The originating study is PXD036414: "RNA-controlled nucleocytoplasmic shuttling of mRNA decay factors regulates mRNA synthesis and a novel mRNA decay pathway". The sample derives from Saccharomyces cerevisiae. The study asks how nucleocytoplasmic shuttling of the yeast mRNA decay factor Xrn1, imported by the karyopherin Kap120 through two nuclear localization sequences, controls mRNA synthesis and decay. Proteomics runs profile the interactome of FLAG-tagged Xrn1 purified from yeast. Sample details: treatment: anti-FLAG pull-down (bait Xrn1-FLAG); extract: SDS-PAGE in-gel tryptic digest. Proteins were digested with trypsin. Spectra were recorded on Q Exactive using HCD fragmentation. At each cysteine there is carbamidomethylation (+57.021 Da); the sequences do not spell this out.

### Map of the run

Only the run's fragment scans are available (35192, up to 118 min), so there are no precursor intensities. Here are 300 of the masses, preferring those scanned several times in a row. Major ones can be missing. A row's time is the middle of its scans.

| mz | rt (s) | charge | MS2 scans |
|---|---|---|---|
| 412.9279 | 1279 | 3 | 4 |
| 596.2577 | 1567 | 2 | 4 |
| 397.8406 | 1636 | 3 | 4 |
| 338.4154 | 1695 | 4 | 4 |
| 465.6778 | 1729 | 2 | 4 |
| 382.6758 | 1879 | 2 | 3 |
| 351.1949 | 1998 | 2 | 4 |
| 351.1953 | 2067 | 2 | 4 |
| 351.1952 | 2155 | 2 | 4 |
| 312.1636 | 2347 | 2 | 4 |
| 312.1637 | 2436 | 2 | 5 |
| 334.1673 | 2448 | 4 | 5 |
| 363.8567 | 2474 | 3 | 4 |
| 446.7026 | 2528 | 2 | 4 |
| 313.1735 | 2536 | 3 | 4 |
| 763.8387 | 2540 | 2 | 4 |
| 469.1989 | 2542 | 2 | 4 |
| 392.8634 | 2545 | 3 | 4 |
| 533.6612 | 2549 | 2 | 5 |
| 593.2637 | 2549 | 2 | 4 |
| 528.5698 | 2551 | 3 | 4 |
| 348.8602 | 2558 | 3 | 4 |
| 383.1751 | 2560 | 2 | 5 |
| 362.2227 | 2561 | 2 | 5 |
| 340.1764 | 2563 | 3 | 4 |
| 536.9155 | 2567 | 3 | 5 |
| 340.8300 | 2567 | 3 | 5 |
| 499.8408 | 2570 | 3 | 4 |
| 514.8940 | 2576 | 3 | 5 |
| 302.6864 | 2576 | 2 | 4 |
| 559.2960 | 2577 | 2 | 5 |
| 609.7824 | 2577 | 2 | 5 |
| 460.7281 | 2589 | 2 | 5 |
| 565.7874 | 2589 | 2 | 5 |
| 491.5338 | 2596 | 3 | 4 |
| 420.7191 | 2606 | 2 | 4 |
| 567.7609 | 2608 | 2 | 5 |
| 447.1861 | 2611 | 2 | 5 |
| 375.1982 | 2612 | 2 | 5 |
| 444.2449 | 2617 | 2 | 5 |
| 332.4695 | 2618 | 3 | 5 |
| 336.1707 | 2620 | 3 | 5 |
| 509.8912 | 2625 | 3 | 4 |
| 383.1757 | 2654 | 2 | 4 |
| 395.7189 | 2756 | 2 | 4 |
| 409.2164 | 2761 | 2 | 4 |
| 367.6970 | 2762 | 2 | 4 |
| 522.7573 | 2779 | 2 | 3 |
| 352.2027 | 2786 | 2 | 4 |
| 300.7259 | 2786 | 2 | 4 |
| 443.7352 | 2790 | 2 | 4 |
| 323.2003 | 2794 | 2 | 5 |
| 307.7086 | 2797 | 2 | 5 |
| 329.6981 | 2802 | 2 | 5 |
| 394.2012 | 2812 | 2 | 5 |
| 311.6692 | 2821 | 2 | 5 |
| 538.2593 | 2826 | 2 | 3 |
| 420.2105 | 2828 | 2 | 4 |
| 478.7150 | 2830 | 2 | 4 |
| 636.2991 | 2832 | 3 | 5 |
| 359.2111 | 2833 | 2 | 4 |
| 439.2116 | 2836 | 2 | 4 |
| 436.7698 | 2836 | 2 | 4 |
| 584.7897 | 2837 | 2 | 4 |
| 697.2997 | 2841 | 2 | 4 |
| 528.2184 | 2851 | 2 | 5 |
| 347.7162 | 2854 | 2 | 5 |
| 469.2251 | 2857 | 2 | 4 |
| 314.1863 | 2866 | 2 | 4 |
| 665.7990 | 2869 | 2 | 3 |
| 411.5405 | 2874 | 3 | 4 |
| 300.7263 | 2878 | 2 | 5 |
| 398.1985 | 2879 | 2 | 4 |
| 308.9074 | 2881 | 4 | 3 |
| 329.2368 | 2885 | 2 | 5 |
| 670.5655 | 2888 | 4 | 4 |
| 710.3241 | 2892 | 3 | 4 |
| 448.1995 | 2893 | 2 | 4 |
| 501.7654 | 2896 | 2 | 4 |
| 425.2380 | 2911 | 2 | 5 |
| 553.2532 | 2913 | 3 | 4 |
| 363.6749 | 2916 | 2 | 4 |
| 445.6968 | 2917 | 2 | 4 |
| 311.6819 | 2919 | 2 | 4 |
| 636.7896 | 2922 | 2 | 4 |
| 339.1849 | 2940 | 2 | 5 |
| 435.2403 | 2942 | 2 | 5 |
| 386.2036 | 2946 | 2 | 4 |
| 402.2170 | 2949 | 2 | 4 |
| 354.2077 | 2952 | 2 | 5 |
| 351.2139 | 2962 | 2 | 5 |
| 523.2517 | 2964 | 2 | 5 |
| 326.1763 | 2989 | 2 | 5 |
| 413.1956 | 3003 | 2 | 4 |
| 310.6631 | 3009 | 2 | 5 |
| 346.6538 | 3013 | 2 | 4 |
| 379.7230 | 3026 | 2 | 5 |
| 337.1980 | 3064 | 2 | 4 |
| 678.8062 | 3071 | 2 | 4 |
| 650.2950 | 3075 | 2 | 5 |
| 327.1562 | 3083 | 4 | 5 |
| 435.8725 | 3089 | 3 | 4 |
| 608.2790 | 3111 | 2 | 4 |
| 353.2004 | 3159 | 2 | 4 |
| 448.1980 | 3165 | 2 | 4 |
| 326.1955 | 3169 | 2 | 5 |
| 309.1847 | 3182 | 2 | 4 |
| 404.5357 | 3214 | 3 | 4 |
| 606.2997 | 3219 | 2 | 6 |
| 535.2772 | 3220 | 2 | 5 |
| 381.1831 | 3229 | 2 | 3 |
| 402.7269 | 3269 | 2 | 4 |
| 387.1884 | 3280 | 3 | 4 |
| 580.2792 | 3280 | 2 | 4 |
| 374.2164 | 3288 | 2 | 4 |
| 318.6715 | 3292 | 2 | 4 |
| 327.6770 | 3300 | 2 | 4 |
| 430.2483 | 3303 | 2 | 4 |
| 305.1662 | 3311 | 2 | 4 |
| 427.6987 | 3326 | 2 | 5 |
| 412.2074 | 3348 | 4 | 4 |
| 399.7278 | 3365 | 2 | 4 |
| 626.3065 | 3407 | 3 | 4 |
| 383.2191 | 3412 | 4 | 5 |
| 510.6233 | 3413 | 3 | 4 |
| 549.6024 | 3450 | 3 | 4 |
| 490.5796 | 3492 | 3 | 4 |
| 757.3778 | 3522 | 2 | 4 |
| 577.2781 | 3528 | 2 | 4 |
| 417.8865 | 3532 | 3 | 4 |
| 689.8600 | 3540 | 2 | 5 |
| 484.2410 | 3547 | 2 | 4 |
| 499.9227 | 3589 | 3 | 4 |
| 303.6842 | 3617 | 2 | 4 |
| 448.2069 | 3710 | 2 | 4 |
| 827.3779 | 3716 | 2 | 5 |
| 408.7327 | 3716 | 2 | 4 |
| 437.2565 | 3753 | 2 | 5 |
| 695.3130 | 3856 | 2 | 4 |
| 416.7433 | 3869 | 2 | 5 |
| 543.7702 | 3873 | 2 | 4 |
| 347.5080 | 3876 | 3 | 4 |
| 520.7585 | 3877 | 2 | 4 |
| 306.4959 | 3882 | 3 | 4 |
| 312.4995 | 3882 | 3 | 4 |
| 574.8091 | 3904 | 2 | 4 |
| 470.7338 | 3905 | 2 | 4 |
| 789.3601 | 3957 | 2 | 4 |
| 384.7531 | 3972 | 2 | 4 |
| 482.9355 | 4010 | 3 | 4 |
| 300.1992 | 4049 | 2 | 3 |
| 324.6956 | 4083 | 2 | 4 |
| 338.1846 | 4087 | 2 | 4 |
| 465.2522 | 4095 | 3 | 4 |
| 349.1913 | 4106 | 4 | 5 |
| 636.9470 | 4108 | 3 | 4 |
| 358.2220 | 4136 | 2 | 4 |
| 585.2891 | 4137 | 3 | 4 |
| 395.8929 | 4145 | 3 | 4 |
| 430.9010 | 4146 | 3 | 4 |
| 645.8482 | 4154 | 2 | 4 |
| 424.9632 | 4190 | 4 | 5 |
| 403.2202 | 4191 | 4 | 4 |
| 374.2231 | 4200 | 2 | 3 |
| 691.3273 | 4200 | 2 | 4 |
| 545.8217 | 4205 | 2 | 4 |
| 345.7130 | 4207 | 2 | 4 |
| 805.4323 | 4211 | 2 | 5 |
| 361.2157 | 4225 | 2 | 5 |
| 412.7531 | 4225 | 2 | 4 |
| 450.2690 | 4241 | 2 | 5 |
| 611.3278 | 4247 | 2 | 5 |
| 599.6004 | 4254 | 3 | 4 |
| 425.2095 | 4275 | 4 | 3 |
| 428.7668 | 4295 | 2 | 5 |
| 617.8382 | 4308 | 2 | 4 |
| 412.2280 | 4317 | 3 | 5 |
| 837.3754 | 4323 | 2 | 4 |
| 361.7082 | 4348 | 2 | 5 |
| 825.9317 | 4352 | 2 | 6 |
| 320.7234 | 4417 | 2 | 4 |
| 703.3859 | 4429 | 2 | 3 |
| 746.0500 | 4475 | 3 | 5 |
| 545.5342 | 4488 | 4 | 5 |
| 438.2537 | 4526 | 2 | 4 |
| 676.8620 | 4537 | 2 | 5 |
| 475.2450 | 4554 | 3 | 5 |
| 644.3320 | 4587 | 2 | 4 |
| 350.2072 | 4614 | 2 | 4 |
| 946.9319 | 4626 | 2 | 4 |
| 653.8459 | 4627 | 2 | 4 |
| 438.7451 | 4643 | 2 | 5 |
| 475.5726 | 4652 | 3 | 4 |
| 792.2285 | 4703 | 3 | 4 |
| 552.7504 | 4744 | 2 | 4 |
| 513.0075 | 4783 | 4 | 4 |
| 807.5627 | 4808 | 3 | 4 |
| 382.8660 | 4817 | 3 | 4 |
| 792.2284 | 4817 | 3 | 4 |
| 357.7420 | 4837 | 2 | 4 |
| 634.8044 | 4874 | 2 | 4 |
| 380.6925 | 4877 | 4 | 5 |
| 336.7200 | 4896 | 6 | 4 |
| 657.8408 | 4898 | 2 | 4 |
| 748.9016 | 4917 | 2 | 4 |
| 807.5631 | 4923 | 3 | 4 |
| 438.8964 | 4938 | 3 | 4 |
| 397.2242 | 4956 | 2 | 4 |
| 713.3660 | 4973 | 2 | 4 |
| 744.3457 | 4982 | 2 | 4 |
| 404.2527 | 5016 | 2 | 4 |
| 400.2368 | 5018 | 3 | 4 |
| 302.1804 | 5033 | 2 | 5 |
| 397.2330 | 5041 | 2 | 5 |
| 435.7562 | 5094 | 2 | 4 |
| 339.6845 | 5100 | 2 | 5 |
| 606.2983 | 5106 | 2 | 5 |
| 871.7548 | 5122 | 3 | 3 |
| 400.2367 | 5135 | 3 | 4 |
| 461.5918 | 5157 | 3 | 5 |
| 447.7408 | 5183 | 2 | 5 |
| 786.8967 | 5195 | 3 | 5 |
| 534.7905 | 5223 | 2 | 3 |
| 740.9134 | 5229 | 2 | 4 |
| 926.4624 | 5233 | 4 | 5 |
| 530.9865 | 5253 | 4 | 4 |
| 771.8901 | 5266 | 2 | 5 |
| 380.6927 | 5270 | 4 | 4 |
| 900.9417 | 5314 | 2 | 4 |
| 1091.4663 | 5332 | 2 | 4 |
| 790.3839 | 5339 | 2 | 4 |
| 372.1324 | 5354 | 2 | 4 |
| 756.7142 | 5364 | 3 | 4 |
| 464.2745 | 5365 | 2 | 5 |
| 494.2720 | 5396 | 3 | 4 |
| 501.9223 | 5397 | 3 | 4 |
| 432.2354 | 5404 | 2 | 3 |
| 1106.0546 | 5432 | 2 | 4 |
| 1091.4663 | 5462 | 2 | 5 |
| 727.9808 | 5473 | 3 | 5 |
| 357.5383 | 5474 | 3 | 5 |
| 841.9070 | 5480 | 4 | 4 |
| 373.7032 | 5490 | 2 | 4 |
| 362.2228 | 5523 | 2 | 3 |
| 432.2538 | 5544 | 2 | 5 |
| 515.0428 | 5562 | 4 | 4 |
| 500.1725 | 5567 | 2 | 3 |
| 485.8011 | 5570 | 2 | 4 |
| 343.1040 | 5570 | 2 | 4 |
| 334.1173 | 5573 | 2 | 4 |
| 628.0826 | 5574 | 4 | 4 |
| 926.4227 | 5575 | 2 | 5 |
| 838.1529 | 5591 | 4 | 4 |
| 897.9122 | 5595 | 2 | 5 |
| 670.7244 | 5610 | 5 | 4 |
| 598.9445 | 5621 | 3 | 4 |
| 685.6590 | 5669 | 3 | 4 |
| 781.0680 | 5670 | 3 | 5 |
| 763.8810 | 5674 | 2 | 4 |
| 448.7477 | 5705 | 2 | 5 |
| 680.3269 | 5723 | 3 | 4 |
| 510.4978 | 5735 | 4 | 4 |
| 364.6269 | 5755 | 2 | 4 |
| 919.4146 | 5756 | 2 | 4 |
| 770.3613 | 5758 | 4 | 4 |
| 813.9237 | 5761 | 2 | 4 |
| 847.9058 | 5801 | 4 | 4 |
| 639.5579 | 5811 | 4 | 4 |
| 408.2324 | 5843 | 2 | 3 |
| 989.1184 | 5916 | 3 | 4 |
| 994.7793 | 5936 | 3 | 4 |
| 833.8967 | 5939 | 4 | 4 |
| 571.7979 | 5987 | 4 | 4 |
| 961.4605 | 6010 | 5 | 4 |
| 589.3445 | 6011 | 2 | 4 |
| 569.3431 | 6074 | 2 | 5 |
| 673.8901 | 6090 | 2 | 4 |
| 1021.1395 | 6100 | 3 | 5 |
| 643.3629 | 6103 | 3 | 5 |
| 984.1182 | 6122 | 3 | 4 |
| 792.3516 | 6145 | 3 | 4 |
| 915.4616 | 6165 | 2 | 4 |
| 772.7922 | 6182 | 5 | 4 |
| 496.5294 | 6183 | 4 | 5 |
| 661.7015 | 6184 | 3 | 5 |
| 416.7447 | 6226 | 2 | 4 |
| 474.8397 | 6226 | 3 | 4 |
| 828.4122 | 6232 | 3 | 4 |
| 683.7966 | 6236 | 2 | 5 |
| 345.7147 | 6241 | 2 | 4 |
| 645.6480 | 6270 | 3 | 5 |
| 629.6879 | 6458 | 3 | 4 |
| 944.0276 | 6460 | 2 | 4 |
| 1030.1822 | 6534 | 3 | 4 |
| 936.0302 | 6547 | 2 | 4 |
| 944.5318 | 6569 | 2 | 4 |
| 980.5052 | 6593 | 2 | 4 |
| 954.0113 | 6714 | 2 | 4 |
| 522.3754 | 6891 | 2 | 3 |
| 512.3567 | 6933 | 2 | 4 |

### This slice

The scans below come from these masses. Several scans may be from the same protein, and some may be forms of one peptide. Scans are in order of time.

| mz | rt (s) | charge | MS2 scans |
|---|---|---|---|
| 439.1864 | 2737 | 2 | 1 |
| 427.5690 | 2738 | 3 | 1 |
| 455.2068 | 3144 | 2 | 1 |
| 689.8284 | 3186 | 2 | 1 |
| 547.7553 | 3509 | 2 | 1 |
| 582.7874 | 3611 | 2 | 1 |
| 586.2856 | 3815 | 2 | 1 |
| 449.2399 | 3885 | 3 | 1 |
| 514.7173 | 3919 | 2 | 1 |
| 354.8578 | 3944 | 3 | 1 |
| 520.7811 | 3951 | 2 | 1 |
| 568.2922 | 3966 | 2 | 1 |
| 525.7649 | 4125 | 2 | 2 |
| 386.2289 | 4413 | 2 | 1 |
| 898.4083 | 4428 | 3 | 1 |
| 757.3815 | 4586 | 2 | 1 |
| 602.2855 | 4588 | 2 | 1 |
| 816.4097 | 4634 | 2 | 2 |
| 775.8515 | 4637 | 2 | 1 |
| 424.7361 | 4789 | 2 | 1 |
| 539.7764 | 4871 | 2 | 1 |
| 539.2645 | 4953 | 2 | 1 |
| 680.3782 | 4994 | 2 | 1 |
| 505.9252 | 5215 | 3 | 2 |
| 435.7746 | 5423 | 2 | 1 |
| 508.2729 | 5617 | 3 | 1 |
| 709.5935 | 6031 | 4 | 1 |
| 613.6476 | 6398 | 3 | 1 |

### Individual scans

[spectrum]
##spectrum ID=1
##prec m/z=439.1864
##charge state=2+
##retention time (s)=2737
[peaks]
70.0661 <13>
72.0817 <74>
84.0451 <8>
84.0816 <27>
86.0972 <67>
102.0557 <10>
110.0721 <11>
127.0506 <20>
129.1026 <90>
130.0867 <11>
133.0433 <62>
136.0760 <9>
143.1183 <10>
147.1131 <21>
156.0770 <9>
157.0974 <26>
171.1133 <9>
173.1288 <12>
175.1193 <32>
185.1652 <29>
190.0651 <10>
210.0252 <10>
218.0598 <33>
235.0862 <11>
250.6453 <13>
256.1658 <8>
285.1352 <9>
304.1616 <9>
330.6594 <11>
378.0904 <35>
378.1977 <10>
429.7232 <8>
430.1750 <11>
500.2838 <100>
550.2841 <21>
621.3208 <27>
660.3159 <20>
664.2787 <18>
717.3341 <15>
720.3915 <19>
Fragment assignments:
y1 +R	175.1193
y2 +E	304.1616
y4 +PV	500.2838
y4^2	250.6453
y5 +C	660.3159
y5^2	330.6594
y6 +G	717.3341
b2 +CG	218.0598
b3 +C	378.0904
a1	133.0433
a2	190.0651
Imm-P	70.0661
Imm-V	72.0817
Imm-E-H2O	84.0451
Imm-E	102.0557
Peptide candidates:
1. CGCPVER (prob. 0.98)
Protein: tRNA pseudouridine synthase 1 (PUS1, Q12211)

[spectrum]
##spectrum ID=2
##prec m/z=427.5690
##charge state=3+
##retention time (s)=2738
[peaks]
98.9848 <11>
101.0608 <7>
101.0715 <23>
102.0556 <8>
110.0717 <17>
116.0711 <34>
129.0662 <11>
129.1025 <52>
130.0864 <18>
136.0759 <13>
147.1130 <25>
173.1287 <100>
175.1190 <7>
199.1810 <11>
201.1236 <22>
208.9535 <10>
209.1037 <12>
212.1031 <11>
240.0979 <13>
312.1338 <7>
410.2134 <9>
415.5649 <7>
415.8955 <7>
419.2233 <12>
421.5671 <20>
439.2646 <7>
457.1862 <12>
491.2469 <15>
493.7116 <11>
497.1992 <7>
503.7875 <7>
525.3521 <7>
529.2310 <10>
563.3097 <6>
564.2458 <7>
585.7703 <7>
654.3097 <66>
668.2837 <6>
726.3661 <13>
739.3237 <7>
Fragment assignments:
y1 +K	147.1130
y4 +HIK	525.3521
y1-H2O	129.1025
y1-NH3	130.0864
y7-H2O^2	439.2646
y8-H2O^2	503.7875
b2-NH3	240.0979
b4-H2O	497.1992
b6-NH3	739.3237
a1	101.0715
p-H2O^3	421.5671
Imm-E	102.0556
Imm-H	110.0717
Peptide candidates:
1. QQEEIQHIKK (prob. 0.60)
Protein: ABC transporter ATP-binding protein ARB1 (ARB1, P40024), if the peptide is right

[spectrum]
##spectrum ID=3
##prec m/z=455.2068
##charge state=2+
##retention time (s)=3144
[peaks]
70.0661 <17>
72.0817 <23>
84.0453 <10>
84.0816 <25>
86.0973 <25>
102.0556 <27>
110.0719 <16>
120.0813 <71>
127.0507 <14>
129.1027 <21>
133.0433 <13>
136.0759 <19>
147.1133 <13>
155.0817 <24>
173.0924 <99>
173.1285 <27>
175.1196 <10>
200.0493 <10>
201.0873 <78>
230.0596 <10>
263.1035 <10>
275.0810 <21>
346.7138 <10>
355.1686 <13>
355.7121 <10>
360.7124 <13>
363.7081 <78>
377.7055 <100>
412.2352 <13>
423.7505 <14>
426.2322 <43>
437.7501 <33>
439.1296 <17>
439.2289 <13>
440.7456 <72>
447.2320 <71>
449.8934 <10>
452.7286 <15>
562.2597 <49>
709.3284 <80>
Fragment assignments:
y1 +R	175.1196
y4 +GTN	447.2320
y5 +D	562.2597
y6 +F	709.3284
y6^2	355.1686
b2 +AE	201.0873
a2	173.0924
Imm-E-H2O	84.0453
Imm-E	102.0556
Imm-F	120.0813
Peptide candidates:
1. AEFDGTNR (prob. 0.99)
Protein: Protein SSD1 (SSD1, P24276)

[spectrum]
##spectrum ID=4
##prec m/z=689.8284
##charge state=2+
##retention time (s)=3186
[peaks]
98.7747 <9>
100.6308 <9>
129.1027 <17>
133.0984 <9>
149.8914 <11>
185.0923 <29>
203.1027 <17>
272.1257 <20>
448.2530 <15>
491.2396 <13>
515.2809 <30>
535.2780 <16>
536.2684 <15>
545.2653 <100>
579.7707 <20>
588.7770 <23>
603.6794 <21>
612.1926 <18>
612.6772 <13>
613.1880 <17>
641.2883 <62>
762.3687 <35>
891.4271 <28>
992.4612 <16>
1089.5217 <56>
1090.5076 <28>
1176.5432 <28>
Fragment assignments:
y4	448.2530
y7 +ANE	762.3687
y8 +E	891.4271
y9 +T	992.4612
y10 +P	1089.5217
y10^2	545.2653
y11 +S	1176.5432
y11^2	588.7770
b2 +TT	203.1027
y11-H2O^2	579.7707
b2-H2O	185.0923
b3-H2O	272.1257
Peptide candidates:
1. TTSPTEANEVSSR (prob. 0.99)
Protein: Kinesin-like protein KIP3 (KIP3, P53086)

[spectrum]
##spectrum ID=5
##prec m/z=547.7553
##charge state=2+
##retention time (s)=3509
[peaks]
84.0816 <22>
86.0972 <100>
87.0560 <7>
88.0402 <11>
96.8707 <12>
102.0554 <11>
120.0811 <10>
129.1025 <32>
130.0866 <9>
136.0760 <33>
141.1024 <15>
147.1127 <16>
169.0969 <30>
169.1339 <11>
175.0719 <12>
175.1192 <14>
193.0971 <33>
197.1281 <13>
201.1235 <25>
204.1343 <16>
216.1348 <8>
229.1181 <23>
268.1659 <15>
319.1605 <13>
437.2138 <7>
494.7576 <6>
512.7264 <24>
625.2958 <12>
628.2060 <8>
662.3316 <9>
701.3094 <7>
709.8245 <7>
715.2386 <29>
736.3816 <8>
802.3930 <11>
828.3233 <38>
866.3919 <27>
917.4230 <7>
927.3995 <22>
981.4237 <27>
Fragment assignments:
y1 +K	147.1127
y6	662.3316
y8 +GM[Oxidation]	866.3919
y9 +D	981.4237
b2 +ID	229.1181
y1-H2O	129.1025
y1-NH3	130.0866
y8-CH4SO	802.3930
y9-CH4SO	917.4230
a2	201.1235
Imm-K-NH3	84.0816
Imm-L/I	86.0972
Imm-D	88.0402
Peptide candidates:
1. IDGM[Oxidation]DVDSVK (prob. 0.90)
Protein: DNA-directed RNA polymerase III subunit RPC3 (RPC82, P32349)

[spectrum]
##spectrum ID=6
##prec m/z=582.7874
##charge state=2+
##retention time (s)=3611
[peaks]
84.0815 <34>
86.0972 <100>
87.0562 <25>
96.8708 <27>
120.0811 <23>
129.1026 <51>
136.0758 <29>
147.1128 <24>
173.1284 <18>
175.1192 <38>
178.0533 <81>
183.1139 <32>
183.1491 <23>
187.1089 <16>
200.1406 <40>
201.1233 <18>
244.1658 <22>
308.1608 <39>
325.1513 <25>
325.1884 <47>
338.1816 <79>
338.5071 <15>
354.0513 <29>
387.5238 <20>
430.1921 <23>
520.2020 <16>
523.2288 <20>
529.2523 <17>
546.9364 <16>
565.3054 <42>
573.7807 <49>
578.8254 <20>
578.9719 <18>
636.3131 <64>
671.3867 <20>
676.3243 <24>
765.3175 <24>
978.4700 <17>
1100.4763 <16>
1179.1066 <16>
Fragment assignments:
y1 +R	175.1192
y4 +NSM[Oxidation]	523.2288
y5 +L	636.3131
y8 +DQV	978.4700
b2 +VS	187.1089
b4 +DQ	430.1921
y6-CH4SO	671.3867
p-H2O^2	573.7807
Imm-L/I	86.0972
Imm-N	87.0562
Peptide candidates:
1. VSDQVLNSM[Oxidation]R (prob. 0.99)
Protein: Kinesin-like protein KIP3 (KIP3, P53086)

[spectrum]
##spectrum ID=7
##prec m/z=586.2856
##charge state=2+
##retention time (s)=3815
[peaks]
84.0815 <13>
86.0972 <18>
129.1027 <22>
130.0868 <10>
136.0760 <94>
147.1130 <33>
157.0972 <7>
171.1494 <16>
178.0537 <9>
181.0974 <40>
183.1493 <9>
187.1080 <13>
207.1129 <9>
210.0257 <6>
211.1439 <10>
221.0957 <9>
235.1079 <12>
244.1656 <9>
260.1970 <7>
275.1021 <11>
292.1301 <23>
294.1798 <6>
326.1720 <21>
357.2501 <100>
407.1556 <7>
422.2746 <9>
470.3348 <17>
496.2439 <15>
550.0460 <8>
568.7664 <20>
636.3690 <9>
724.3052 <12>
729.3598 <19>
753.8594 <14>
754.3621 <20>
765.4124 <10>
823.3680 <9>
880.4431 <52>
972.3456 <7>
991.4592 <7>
Fragment assignments:
y1 +K	147.1130
y2 +F	294.1798
y3 +K	422.2746
y5 +VD	636.3690
y6 +E	765.4124
y7 +D	880.4431
b2 +YQ	292.1301
b3 +D	407.1556
y1-H2O	129.1027
y1-NH3	130.0868
y8-NH3	991.4592
y8-NH3^2	496.2439
b2-NH3	275.1021
Imm-K-NH3	84.0815
Imm-Y	136.0760
Peptide candidates:
1. YQDEVDKFK (prob. 0.99)
Protein: tRNA pseudouridine synthase 1 (PUS1, Q12211)

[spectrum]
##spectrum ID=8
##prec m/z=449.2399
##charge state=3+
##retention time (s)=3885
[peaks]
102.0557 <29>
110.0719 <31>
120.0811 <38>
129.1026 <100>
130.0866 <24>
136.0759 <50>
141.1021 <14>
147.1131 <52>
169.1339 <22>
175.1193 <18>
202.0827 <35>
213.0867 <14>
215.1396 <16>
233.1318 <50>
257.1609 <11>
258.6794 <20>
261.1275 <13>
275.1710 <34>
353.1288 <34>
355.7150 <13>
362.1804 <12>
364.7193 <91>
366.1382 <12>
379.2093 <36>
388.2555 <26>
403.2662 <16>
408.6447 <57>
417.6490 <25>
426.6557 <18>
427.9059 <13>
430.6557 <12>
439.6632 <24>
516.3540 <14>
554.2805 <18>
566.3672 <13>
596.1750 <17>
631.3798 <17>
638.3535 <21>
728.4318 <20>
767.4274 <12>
Fragment assignments:
y1 +K	147.1131
y2 +Q	275.1710
y3 +K	403.2662
y4 +I	516.3540
y4^2	258.6794
y5 +D	631.3798
y6 +P	728.4318
y6^2	364.7193
b2 +M[Oxidation]I	261.1275
y1-H2O	129.1026
y1-NH3	130.0866
y2-H2O	257.1609
y6-H2O^2	355.7150
b5-CH4SO	554.2805
a2	233.1318
p-CH4SO^3	427.9059
Imm-E	102.0557
Peptide candidates:
1. M[Oxidation]IIEDPDIKQK (prob. 0.99)
Protein: tRNA pseudouridine synthase 1 (PUS1, Q12211)

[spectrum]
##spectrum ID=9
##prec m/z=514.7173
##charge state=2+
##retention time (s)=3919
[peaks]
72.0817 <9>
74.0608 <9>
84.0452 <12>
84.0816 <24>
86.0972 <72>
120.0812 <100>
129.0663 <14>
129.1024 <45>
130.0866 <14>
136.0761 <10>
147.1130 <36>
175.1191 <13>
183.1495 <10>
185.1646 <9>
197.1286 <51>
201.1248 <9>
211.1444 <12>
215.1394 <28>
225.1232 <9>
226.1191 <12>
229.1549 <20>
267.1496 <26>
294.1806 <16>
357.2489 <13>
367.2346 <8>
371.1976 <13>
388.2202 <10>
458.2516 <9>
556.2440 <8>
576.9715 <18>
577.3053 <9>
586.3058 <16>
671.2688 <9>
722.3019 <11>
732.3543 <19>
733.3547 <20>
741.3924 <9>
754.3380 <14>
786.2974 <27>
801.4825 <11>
Fragment assignments:
y1 +K	147.1130
y2 +F	294.1806
y4 +M[Oxidation]D	556.2440
y5 +D	671.2688
y6 +D	786.2974
y1-H2O	129.1024
y1-NH3	130.0866
y6-CH4SO	722.3019
b2-H2O	225.1232
a2	215.1394
Imm-E-H2O	84.0452
Imm-K-NH3	84.0816
Imm-L/I	86.0972
Imm-F	120.0812
Peptide candidates:
1. EIDDM[Oxidation]DFK (prob. 0.99)
Protein: Pre-rRNA-processing protein ESF1 (ESF1, Q06344)

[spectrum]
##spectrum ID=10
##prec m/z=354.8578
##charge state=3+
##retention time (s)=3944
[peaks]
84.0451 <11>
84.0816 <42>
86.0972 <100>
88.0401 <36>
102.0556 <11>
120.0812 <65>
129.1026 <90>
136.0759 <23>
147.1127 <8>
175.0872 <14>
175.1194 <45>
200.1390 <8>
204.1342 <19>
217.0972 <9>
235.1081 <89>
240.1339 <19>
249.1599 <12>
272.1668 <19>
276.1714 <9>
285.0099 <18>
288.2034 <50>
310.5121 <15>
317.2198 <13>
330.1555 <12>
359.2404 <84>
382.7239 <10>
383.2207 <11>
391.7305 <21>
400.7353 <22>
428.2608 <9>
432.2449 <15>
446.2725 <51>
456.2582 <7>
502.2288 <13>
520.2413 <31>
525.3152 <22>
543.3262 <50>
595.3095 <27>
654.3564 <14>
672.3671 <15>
Fragment assignments:
y1 +R	175.1194
y2 +I	288.2034
y3 +A	359.2404
y4 +S	446.2725
y5 +P	543.3262
y5^2	272.1668
y6 +E	672.3671
y7^2 +K	400.7353
b4	520.2413
y4-H2O	428.2608
y5-H2O	525.3152
y6-H2O	654.3564
y7-H2O^2	391.7305
b4-H2O	502.2288
a1	88.0401
a2	235.1081
internal FK	276.1714
Imm-E-H2O	84.0451
Imm-K-NH3	84.0816
Imm-L/I	86.0972
Imm-E	102.0556
Imm-F	120.0812
Peptide candidates:
1. DFKEPSAIR (prob. 0.99)
Protein: tRNA pseudouridine synthase 1 (PUS1, Q12211)

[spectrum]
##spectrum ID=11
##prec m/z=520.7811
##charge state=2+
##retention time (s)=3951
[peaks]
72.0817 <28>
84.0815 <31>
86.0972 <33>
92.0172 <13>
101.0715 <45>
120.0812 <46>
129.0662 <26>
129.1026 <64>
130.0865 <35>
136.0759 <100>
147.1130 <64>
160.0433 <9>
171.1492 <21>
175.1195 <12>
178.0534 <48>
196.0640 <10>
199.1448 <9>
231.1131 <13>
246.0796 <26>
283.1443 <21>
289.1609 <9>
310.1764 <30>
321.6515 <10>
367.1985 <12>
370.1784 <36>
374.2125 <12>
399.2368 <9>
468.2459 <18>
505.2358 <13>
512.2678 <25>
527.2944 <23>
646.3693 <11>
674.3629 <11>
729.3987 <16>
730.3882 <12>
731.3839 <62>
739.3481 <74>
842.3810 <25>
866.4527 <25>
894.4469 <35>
Fragment assignments:
y1 +K	147.1130
y2 +Y	310.1764
y3 +G	367.1985
b3 +RLE	399.2368
b4 +Q	527.2944
b5 +F	674.3629
b6 +G	731.3839
b7 +Y	894.4469
y1-H2O	129.1026
y1-NH3	130.0865
a5	646.3693
a7	866.4527
p-NH3^2	512.2678
Imm-K-NH3	84.0815
Imm-L/I	86.0972
Imm-Q	101.0715
Imm-F	120.0812
Imm-Y	136.0759
Peptide candidates:
1. RLEQFGYK (prob. 0.99)
Protein: tRNA pseudouridine synthase 1 (PUS1, Q12211)

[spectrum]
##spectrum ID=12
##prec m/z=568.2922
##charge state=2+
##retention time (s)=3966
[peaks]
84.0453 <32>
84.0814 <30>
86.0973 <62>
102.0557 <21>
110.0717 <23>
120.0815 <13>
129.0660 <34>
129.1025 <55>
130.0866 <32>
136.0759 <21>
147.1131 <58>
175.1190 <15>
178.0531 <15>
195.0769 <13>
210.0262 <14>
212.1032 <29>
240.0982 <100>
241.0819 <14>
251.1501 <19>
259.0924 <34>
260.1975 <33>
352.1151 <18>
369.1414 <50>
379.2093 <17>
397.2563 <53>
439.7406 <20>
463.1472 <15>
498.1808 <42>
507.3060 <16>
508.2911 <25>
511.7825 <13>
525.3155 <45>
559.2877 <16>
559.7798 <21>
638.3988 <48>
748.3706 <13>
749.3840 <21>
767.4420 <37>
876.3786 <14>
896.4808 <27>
Fragment assignments:
y1 +K	147.1131
y2 +I	260.1975
y3 +H	397.2563
y4 +Q	525.3155
y5 +I	638.3988
y6 +E	767.4420
y7 +E	896.4808
b2 +[Gln->pyro-Glu]-QQ	240.0982
b3 +E	369.1414
b4 +E	498.1808
b7 +IQH	876.3786
y1-H2O	129.1025
y1-NH3	130.0866
y4-H2O	507.3060
y4-NH3	508.2911
y7-H2O^2	439.7406
b3-NH3	352.1151
a1	84.0453
a2	212.1032
p-H2O^2	559.2877
p-NH3^2	559.7798
internal EE-H2O	241.0819
internal HI	251.1501
internal EE	259.0924
internal IQH	379.2093
Imm-K-NH3	84.0814
Imm-L/I	86.0973
Imm-E	102.0557
Imm-H	110.0717
Peptide candidates:
1. [Gln->pyro-Glu]-QQEEIQHIK (prob. 0.99)
Protein: ABC transporter ATP-binding protein ARB1 (ARB1, P40024)

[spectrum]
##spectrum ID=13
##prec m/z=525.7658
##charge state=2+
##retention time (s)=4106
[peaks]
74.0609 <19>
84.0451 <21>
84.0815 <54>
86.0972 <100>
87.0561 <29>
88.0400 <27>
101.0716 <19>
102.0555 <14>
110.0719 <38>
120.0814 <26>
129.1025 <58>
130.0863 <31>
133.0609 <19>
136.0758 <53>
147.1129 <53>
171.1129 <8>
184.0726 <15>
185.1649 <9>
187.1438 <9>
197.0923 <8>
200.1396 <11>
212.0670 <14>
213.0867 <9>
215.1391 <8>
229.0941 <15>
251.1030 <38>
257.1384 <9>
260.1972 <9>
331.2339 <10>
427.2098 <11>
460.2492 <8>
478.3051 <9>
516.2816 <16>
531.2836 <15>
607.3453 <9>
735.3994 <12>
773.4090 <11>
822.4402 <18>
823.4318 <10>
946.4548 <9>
Fragment assignments:
y1 +K	147.1129
y2 +L	260.1972
y3 +A	331.2339
y4 +F	478.3051
y5 +E	607.3453
y6 +Q	735.3994
y7 +S	822.4402
b2 +NN	229.0941
y1-H2O	129.1025
y1-NH3	130.0863
b2-NH3	212.0670
a1	87.0561
Imm-E-H2O	84.0451
Imm-K-NH3	84.0815
Imm-L/I	86.0972
Imm-Q	101.0716
Imm-E	102.0555
Imm-F	120.0814
Peptide candidates:
1. NNSQEFALK (prob. 0.99)
Protein: Nucleoporin NUP120 (NUP120, P35729)

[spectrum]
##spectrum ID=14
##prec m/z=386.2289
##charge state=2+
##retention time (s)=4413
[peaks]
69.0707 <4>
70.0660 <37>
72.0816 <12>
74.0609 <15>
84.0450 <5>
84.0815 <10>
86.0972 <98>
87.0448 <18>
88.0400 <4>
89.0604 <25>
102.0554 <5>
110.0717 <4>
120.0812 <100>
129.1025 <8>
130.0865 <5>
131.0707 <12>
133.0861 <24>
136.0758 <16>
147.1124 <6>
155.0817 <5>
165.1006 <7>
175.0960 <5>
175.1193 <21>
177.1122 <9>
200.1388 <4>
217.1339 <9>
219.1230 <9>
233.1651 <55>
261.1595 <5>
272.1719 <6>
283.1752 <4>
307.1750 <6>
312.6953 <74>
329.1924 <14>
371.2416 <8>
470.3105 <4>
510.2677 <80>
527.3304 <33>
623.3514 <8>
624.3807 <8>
Fragment assignments:
y1 +R	175.1193
y2 +P	272.1719
y3 +V	371.2416
y4 +V	470.3105
y5 +G	527.3304
y6 +P	624.3807
y6^2	312.6953
a2	217.1339
Imm-P	70.0660
Imm-V	72.0816
Imm-F	120.0812
Peptide candidates:
1. FPGVVPR (prob. 0.99)
Protein: Dol-P-Man:Man(7)GlcNAc(2)-PP-Dol alpha-1,6-mannosyltransferase (ALG12, P53730)

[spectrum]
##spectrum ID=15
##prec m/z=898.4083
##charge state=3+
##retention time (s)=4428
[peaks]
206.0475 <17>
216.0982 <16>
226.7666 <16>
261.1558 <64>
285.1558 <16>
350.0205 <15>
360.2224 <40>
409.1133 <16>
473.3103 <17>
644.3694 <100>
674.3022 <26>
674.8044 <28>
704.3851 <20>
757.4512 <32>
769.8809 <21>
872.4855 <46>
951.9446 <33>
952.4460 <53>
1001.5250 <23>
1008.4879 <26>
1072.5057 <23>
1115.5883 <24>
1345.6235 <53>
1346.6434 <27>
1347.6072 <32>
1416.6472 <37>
Fragment assignments:
y2 +NK	261.1558
y3 +V	360.2224
y4 +L	473.3103
y6 +GN	644.3694
y7 +I	757.4512
y8 +D	872.4855
y9 +E	1001.5250
y10 +N	1115.5883
y12 +DD	1345.6235
y13 +A	1416.6472
b13	1347.6072
b13^2	674.3022
internal TN	216.0982
internal IGN	285.1558
b13^2 isotope	674.8044
Peptide candidates:
1. KLGGSENNM[Oxidation]TNNADDNEDIGNLVNK with an M+1 precursor (prob. 0.85)
Protein: Pre-rRNA-processing protein ESF1 (ESF1, Q06344)

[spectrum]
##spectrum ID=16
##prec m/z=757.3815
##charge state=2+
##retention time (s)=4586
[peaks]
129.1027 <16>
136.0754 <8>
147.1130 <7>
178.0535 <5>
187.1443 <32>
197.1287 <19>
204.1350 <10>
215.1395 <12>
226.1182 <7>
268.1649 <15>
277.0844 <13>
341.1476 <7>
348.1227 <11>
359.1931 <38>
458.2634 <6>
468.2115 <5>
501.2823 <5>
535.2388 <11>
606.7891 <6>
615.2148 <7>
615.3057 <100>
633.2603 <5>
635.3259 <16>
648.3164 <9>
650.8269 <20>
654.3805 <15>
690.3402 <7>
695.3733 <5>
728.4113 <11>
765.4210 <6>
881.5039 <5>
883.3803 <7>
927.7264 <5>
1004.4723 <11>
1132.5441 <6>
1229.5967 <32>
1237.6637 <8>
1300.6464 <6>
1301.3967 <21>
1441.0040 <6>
Fragment assignments:
y1 +K	147.1130
y3 +PD	359.1931
y4 +V	458.2634
y6 +PV	654.3805
y8 +VQ	881.5039
y12	1237.6637
b2 +M[Oxidation]E	277.0844
b3 +A	348.1227
b6 +DGL	633.2603
y1-H2O	129.1027
y7-NH3	765.4210
Peptide candidates:
1. M[Oxidation]EADGLVQPVVPDK (prob. 0.99)
Protein: ABC transporter ATP-binding protein ARB1 (ARB1, P40024)

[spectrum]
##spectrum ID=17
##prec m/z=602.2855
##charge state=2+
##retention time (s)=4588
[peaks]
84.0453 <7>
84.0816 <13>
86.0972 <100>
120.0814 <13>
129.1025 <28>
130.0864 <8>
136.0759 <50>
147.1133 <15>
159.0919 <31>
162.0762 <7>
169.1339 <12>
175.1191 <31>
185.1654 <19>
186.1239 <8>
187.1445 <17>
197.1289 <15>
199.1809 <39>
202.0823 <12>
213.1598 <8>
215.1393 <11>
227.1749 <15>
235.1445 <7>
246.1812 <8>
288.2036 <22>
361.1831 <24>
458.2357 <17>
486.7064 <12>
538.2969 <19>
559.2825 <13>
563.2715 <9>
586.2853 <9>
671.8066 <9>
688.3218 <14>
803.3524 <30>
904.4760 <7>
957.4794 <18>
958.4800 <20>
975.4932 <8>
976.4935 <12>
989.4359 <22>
Fragment assignments:
y1 +R	175.1191
y3 +AD	361.1831
y4 +P	458.2357
y5 +T	559.2825
y6 +E	688.3218
y7 +D	803.3524
y8 +W	989.4359
b2 +LT	215.1393
y8-NH3^2	486.7064
b2-H2O	197.1289
a2	187.1445
Imm-E-H2O	84.0453
Imm-L/I	86.0972
Imm-W	159.0919
Peptide candidates:
1. LTWDETPADR (prob. 0.99)
Protein: Pre-rRNA-processing protein ESF1 (ESF1, Q06344)

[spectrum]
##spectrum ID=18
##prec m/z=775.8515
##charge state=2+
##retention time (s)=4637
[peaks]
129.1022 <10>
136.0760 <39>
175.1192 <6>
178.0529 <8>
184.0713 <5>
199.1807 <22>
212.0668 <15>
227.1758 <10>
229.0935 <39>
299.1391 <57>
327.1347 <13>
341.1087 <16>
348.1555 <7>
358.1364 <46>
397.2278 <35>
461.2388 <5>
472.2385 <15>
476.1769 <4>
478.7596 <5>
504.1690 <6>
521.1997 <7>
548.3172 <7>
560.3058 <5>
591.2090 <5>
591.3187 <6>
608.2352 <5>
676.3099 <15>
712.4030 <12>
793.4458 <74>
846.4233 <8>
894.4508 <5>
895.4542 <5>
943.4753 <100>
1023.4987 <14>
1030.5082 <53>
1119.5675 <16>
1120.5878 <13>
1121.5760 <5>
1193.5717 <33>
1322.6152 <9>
Fragment assignments:
y1 +R	175.1192
y7	846.4233
y8 +P	943.4753
y8^2	472.2385
y9 +S	1030.5082
y10 +Y	1193.5717
y11 +E	1322.6152
b2 +NN	229.0935
b3 +E	358.1364
b4 +Y	521.1997
b5 +S	608.2352
b2-NH3	212.0668
b3-NH3	341.1087
b4-NH3	504.1690
b5-NH3	591.2090
internal YSP	348.1555
Imm-Y	136.0760
Peptide candidates:
1. NNEYSPGINSNWR (prob. 0.99)
Protein: Protein SSD1 (SSD1, P24276)

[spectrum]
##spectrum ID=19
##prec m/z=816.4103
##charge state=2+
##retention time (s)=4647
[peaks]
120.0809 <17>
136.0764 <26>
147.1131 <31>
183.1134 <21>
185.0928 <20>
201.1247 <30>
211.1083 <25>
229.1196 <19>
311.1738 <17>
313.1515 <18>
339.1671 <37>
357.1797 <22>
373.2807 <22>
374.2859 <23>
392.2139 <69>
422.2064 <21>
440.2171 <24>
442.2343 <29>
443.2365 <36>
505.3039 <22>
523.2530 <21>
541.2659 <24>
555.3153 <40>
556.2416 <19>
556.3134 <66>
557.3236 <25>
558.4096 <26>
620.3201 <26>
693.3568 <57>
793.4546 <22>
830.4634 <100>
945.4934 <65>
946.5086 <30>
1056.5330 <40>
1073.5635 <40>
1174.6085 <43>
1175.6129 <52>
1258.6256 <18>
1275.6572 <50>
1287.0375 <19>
Fragment assignments:
y1 +K	147.1131
y4 +SAS	392.2139
y5 +I	505.3039
y6 +D	620.3201
y8 +PL	830.4634
y9 +D	945.4934
y10 +Q	1073.5635
y11 +T	1174.6085
y12 +T	1275.6572
b2 +EV	229.1196
b3 +Q	357.1797
y10-NH3	1056.5330
y12-NH3	1258.6256
y13-H2O^2	693.3568
b2-H2O	211.1083
b3-H2O	339.1671
b4-H2O	440.2171
b5-H2O	541.2659
a2	201.1247
y11 isotope	1175.6129
Peptide candidates:
1. EVQTTQDPLDISASK (prob. 0.99)
Protein: Transposon Ty1-BL Gag-Pol polyprotein (TY1B-BL, Q12490) (or a close relative)

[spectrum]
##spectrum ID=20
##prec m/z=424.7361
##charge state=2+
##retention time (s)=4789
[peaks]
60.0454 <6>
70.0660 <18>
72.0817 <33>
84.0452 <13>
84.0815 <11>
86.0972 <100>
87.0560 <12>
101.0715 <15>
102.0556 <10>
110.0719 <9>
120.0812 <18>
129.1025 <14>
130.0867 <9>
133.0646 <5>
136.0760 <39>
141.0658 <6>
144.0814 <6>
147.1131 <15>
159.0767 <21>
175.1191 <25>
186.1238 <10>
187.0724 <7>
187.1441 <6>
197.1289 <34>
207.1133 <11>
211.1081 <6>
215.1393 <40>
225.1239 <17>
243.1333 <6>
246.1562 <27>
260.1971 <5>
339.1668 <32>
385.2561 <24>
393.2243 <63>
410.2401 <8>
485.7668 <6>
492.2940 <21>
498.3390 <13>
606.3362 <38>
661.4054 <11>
Fragment assignments:
y1 +R	175.1191
y2 +A	246.1562
y3 +F	393.2243
y4 +V	492.2940
y5 +N	606.3362
b2 +EL	243.1333
b2-H2O	225.1239
b3-H2O	339.1668
a1	102.0556
a2	215.1393
Imm-V	72.0817
Imm-E-H2O	84.0452
Imm-L/I	86.0972
Imm-N	87.0560
Imm-F	120.0812
Peptide candidates:
1. ELNVFAR (prob. 0.99)
Protein: DNA-directed RNA polymerase III subunit RPC3 (RPC82, P32349)

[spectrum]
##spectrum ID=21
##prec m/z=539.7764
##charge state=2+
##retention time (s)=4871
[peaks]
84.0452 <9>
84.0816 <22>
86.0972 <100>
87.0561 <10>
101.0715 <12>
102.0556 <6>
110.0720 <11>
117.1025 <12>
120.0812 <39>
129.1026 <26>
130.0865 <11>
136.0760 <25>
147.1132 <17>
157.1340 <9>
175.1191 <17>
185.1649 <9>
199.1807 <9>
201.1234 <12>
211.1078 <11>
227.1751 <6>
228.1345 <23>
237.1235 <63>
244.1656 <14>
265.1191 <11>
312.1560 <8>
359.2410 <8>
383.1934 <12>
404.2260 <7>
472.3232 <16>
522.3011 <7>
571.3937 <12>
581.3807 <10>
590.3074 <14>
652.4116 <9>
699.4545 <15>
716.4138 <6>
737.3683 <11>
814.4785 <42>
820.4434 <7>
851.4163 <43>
Fragment assignments:
y1 +R	175.1191
y3 +TQ	404.2260
y4 +W	590.3074
y5 +F	737.3683
y6 +N	851.4163
b2 +VQ	228.1345
b2-NH3	211.1078
Imm-Q-NH3	84.0452
Imm-N	87.0561
Imm-Q	101.0715
Imm-F	120.0812
Peptide candidates:
1. VQNFWTQR (prob. 0.99)
Protein: tRNA (34-2'-O)-methyltransferase regulator RTT10 (RTT10, Q08924)

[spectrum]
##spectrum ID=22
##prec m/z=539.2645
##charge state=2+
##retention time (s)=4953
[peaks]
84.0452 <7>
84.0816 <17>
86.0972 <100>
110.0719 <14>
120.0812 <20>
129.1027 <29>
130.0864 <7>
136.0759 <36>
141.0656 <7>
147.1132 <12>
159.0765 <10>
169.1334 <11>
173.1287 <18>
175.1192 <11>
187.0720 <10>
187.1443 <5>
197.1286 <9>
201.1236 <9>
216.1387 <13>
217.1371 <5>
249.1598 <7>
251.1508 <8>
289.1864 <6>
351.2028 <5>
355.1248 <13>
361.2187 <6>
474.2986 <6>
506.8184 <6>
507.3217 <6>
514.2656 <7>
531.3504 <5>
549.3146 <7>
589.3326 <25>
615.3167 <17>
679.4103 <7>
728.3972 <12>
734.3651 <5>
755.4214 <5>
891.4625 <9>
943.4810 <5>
Fragment assignments:
y1 +K	147.1132
y3 +GF	351.2028
y4 +Y	514.2656
y5 +T	615.3167
y6 +I	728.3972
y7 +Y	891.4625
b2 +GE	187.0720
y1-H2O	129.1027
y1-NH3	130.0864
a2	159.0765
Imm-E-H2O	84.0452
Imm-K-NH3	84.0816
Imm-L/I	86.0972
Imm-F	120.0812
Imm-Y	136.0759
Peptide candidates:
1. GEYITYGFK (prob. 0.99)
Protein: tRNA (34-2'-O)-methyltransferase regulator RTT10 (RTT10, Q08924)

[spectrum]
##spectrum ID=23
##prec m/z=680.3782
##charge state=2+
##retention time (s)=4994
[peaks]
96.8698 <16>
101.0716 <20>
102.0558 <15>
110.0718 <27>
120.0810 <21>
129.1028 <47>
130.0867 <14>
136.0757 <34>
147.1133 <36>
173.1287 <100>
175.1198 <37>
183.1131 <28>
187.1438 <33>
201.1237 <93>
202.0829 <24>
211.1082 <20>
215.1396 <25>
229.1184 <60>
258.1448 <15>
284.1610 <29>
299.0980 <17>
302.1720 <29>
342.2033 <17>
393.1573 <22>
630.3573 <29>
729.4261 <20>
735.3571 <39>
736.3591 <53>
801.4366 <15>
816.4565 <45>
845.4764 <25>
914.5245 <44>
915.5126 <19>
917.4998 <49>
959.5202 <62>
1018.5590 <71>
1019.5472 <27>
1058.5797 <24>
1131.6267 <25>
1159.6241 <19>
Fragment assignments:
y1 +R	175.1198
y5	630.3573
y6 +V	729.4261
y7 +S	816.4565
y8 +T	917.4998
y9 +T	1018.5590
y10 +I	1131.6267
b2 +EV	229.1184
b3 +I	342.2033
b2-H2O	211.1082
a1	102.0558
a2	201.1237
Imm-Q	101.0716
Peptide candidates:
1. EVITTSVDQVIR (prob. 0.99)
Protein: tRNA (34-2'-O)-methyltransferase regulator RTT10 (RTT10, Q08924)

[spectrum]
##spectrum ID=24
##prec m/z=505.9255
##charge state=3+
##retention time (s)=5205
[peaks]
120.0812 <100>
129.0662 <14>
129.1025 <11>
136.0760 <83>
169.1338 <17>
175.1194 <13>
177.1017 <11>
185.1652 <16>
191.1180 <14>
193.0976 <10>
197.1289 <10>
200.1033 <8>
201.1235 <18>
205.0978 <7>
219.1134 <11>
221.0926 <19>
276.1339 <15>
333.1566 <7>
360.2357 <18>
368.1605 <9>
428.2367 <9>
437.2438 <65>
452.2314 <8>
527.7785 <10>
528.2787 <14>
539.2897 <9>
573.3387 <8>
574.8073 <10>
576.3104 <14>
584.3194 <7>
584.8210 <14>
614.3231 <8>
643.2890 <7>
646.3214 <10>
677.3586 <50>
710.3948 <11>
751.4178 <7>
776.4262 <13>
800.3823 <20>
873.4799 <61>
Fragment assignments:
y1 +R	175.1194
y3 +GK	360.2357
y5 +TD	576.3104
y6 +T	677.3586
y7 +V	776.4262
y8 +P	873.4799
y8^2	437.2438
y10^2 +GF	539.2897
y11^2 +A	574.8073
b2 +YG	221.0926
b3 +F	368.1605
b6 +AGF	643.2890
y8-H2O^2	428.2367
a2	193.0976
internal AG	129.0662
internal PV-CO	169.1338
internal GF-CO	177.1017
internal FA-CO	191.1180
internal PV	197.1289
internal VT	201.1235
internal GF	205.0978
internal FA	219.1134
internal GFA	276.1339
internal GFAG	333.1566
Imm-F	120.0812
Imm-Y	136.0760
Peptide candidates:
1. YGFAGFPVTTDGKR (prob. 0.99)
Protein: Inosine-5'-monophosphate dehydrogenase 2 (IMD2, P38697)

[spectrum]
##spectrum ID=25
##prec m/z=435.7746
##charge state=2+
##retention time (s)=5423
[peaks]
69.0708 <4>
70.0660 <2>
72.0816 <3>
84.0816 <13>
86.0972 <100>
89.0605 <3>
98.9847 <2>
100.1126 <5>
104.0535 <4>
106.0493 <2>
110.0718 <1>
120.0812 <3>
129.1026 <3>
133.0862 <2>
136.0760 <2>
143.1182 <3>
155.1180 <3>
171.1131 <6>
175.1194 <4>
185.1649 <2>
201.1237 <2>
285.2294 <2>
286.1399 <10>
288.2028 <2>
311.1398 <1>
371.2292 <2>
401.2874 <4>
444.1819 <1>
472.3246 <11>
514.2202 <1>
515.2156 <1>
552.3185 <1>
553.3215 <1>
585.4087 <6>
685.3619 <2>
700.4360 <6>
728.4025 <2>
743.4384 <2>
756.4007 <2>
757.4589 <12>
Fragment assignments:
y1 +R	175.1194
y2 +L	288.2028
y3 +L	401.2874
y4 +A	472.3246
y5 +L	585.4087
y6 +D	700.4360
y7 +G	757.4589
b2 +LG	171.1131
b3 +D	286.1399
a2	143.1182
Imm-L/I	86.0972
Peptide candidates:
1. LGDLALLR (prob. 0.99)
Protein: Protein SSD1 (SSD1, P24276)

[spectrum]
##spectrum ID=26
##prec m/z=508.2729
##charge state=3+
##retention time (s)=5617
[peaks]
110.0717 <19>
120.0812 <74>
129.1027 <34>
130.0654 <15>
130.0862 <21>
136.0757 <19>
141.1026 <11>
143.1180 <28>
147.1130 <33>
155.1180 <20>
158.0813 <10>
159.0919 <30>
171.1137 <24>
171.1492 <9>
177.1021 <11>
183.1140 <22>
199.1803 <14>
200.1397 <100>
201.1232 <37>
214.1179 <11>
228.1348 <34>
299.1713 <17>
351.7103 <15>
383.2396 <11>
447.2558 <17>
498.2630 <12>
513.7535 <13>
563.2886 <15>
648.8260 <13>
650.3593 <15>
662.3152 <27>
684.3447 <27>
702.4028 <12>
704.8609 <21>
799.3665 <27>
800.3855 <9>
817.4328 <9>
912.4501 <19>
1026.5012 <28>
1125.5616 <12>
Fragment assignments:
y1 +K	147.1130
y3 +HV	383.2396
y4 +D	498.2630
y5 +W	684.3447
y6 +D	799.3665
y7 +L	912.4501
y8 +N	1026.5012
y8^2	513.7535
y9 +V	1125.5616
y9^2	563.2886
b2 +NL	228.1348
b3 +A	299.1713
y1-H2O	129.1027
y1-NH3	130.0862
a2	200.1397
internal AV-CO	143.1180
internal AV	171.1137
internal VN	214.1179
Imm-H	110.0717
Imm-W	159.0919
Peptide candidates:
1. NLAVVNLDWDHVK (prob. 0.99)
Protein: Pre-rRNA-processing protein ESF1 (ESF1, Q06344)

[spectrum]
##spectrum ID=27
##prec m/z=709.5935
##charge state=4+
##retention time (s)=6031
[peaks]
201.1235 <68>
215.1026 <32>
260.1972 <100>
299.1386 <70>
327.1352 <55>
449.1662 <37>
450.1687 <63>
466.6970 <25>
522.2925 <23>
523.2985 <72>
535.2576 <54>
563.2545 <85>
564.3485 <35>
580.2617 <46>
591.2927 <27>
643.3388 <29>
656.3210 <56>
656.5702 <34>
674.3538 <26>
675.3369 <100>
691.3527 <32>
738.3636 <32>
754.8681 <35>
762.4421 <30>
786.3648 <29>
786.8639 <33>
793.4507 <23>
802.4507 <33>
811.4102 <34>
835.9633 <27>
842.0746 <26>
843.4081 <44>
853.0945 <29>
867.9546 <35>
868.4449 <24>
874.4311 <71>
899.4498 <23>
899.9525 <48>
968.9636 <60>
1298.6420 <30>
Fragment assignments:
y5	591.2927
y6 +F	738.3636
y11^2	675.3369
y21^3	842.0746
y22^3 +P	874.4311
b2 +VD	215.1026
y11-CH4SO^2	643.3388
Peptide candidates:
1. VDPDQYGHYALNLPIYTHFTAPM[Oxidation]R (prob. 0.60)
Protein: Protein SSD1 (SSD1, P24276), if the peptide is right

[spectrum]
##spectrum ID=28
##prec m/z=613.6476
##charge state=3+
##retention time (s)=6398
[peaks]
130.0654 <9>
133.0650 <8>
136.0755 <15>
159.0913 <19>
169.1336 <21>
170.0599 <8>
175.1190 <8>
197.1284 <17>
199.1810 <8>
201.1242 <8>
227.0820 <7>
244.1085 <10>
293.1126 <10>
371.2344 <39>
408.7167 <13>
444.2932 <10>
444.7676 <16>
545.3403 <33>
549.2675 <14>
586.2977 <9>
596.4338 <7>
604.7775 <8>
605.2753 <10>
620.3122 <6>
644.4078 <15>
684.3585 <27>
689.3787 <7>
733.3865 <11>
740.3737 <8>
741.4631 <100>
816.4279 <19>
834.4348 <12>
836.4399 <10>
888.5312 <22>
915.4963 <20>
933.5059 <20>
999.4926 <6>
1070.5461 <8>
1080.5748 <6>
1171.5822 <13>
Fragment assignments:
y1 +R	175.1190
y5	689.3787
y6 +F	836.4399
y7 +Y	999.4926
y8 +A	1070.5461
y9 +T	1171.5822
y9^2	586.2977
y11^2 +PV	684.3585
b2 +WG	244.1085
y12-NH3^2	740.3737
Imm-Y	136.0755
Imm-W	159.0913
Peptide candidates:
1. WGVEPVTAYFTHYLR (prob. 0.99)
Protein: Dol-P-Man:Man(7)GlcNAc(2)-PP-Dol alpha-1,6-mannosyltransferase (ALG12, P53730)

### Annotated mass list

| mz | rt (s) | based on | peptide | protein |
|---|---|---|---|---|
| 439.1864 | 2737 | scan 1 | CGCPVER | PUS1 |
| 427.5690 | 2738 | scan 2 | QQEEIQHIKK (uncertain) | ARB1, if the peptide is right |
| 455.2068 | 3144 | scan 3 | AEFDGTNR | SSD1 |
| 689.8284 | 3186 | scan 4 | TTSPTEANEVSSR | KIP3 |
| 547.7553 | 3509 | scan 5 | IDGM[Oxidation]DVDSVK | RPC82 |
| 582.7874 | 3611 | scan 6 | VSDQVLNSM[Oxidation]R | KIP3 |
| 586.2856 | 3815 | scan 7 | YQDEVDKFK | PUS1 |
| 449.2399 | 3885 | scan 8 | M[Oxidation]IIEDPDIKQK | PUS1 |
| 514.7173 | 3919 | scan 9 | EIDDM[Oxidation]DFK | ESF1 |
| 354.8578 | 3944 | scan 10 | DFKEPSAIR | PUS1 |
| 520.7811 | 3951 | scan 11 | RLEQFGYK | PUS1 |
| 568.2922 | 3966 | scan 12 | [Gln->pyro-Glu]-QQEEIQHIK | ARB1 |
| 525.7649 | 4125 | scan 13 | NNSQEFALK | NUP120 |
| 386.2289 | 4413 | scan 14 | FPGVVPR | ALG12 |
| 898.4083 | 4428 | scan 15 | KLGGSENNM[Oxidation]TNNADDNEDIGNLVNK with an M+1 precursor | ESF1 |
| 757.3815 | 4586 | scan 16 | M[Oxidation]EADGLVQPVVPDK | ARB1 |
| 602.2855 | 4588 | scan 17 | LTWDETPADR | ESF1 |
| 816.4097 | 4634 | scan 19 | EVQTTQDPLDISASK | TY1B-BL (or a close relative) |
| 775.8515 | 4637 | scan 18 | NNEYSPGINSNWR | SSD1 |
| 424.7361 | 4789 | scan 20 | ELNVFAR | RPC82 |
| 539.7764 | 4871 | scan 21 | VQNFWTQR | RTT10 |
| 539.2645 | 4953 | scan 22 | GEYITYGFK | RTT10 |
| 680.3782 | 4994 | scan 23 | EVITTSVDQVIR | RTT10 |
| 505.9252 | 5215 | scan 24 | YGFAGFPVTTDGKR | IMD2 |
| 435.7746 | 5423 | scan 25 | LGDLALLR | SSD1 |
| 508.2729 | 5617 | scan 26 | NLAVVNLDWDHVK | ESF1 |
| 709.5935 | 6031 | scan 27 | VDPDQYGHYALNLPIYTHFTAPM[Oxidation]R (uncertain) | SSD1, if the peptide is right |
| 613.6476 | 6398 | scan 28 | WGVEPVTAYFTHYLR | ALG12 |

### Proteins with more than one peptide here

- Scans 1, 7, 8, 10 and 11: 5 peptides of tRNA pseudouridine synthase 1 (PUS1, Q12211). These scans cover residues 148-158, 318-326, 374-380, 413-420 and 427-435 of its 544 residues.
- Scans 3, 18 and 25: 3 peptides of Protein SSD1 (SSD1, P24276). These scans cover residues 263-275, 902-909 and 1103-1110 of its 1250 residues. Scan 27 may belong here too.
- Scans 4 and 6: 2 peptides of Kinesin-like protein KIP3 (KIP3, P53086). These scans cover residues 111-120 and 297-309 of its 805 residues.
- Scans 5 and 20: 2 peptides of DNA-directed RNA polymerase III subunit RPC3 (RPC82, P32349). These scans cover residues 83-92 and 634-640 of its 654 residues.
- Scans 9, 15, 17 and 26: 4 peptides of Pre-rRNA-processing protein ESF1 (ESF1, Q06344). These scans cover residues 148-160, 334-343, 355-362 and 591-615 of its 628 residues.
- Scans 12 and 16: 2 peptides of ABC transporter ATP-binding protein ARB1 (ARB1, P40024). These scans cover residues 329-337 and 363-376 of its 610 residues. Scan 2 may belong here too.
- Scans 14 and 28: 2 peptides of Dol-P-Man:Man(7)GlcNAc(2)-PP-Dol alpha-1,6-mannosyltransferase (ALG12, P53730). These scans cover residues 54-60 and 271-285 of its 551 residues.
- Scans 21, 22 and 23: 3 peptides of tRNA (34-2'-O)-methyltransferase regulator RTT10 (RTT10, Q08924). These scans cover residues 580-588, 701-708 and 950-961 of its 1013 residues.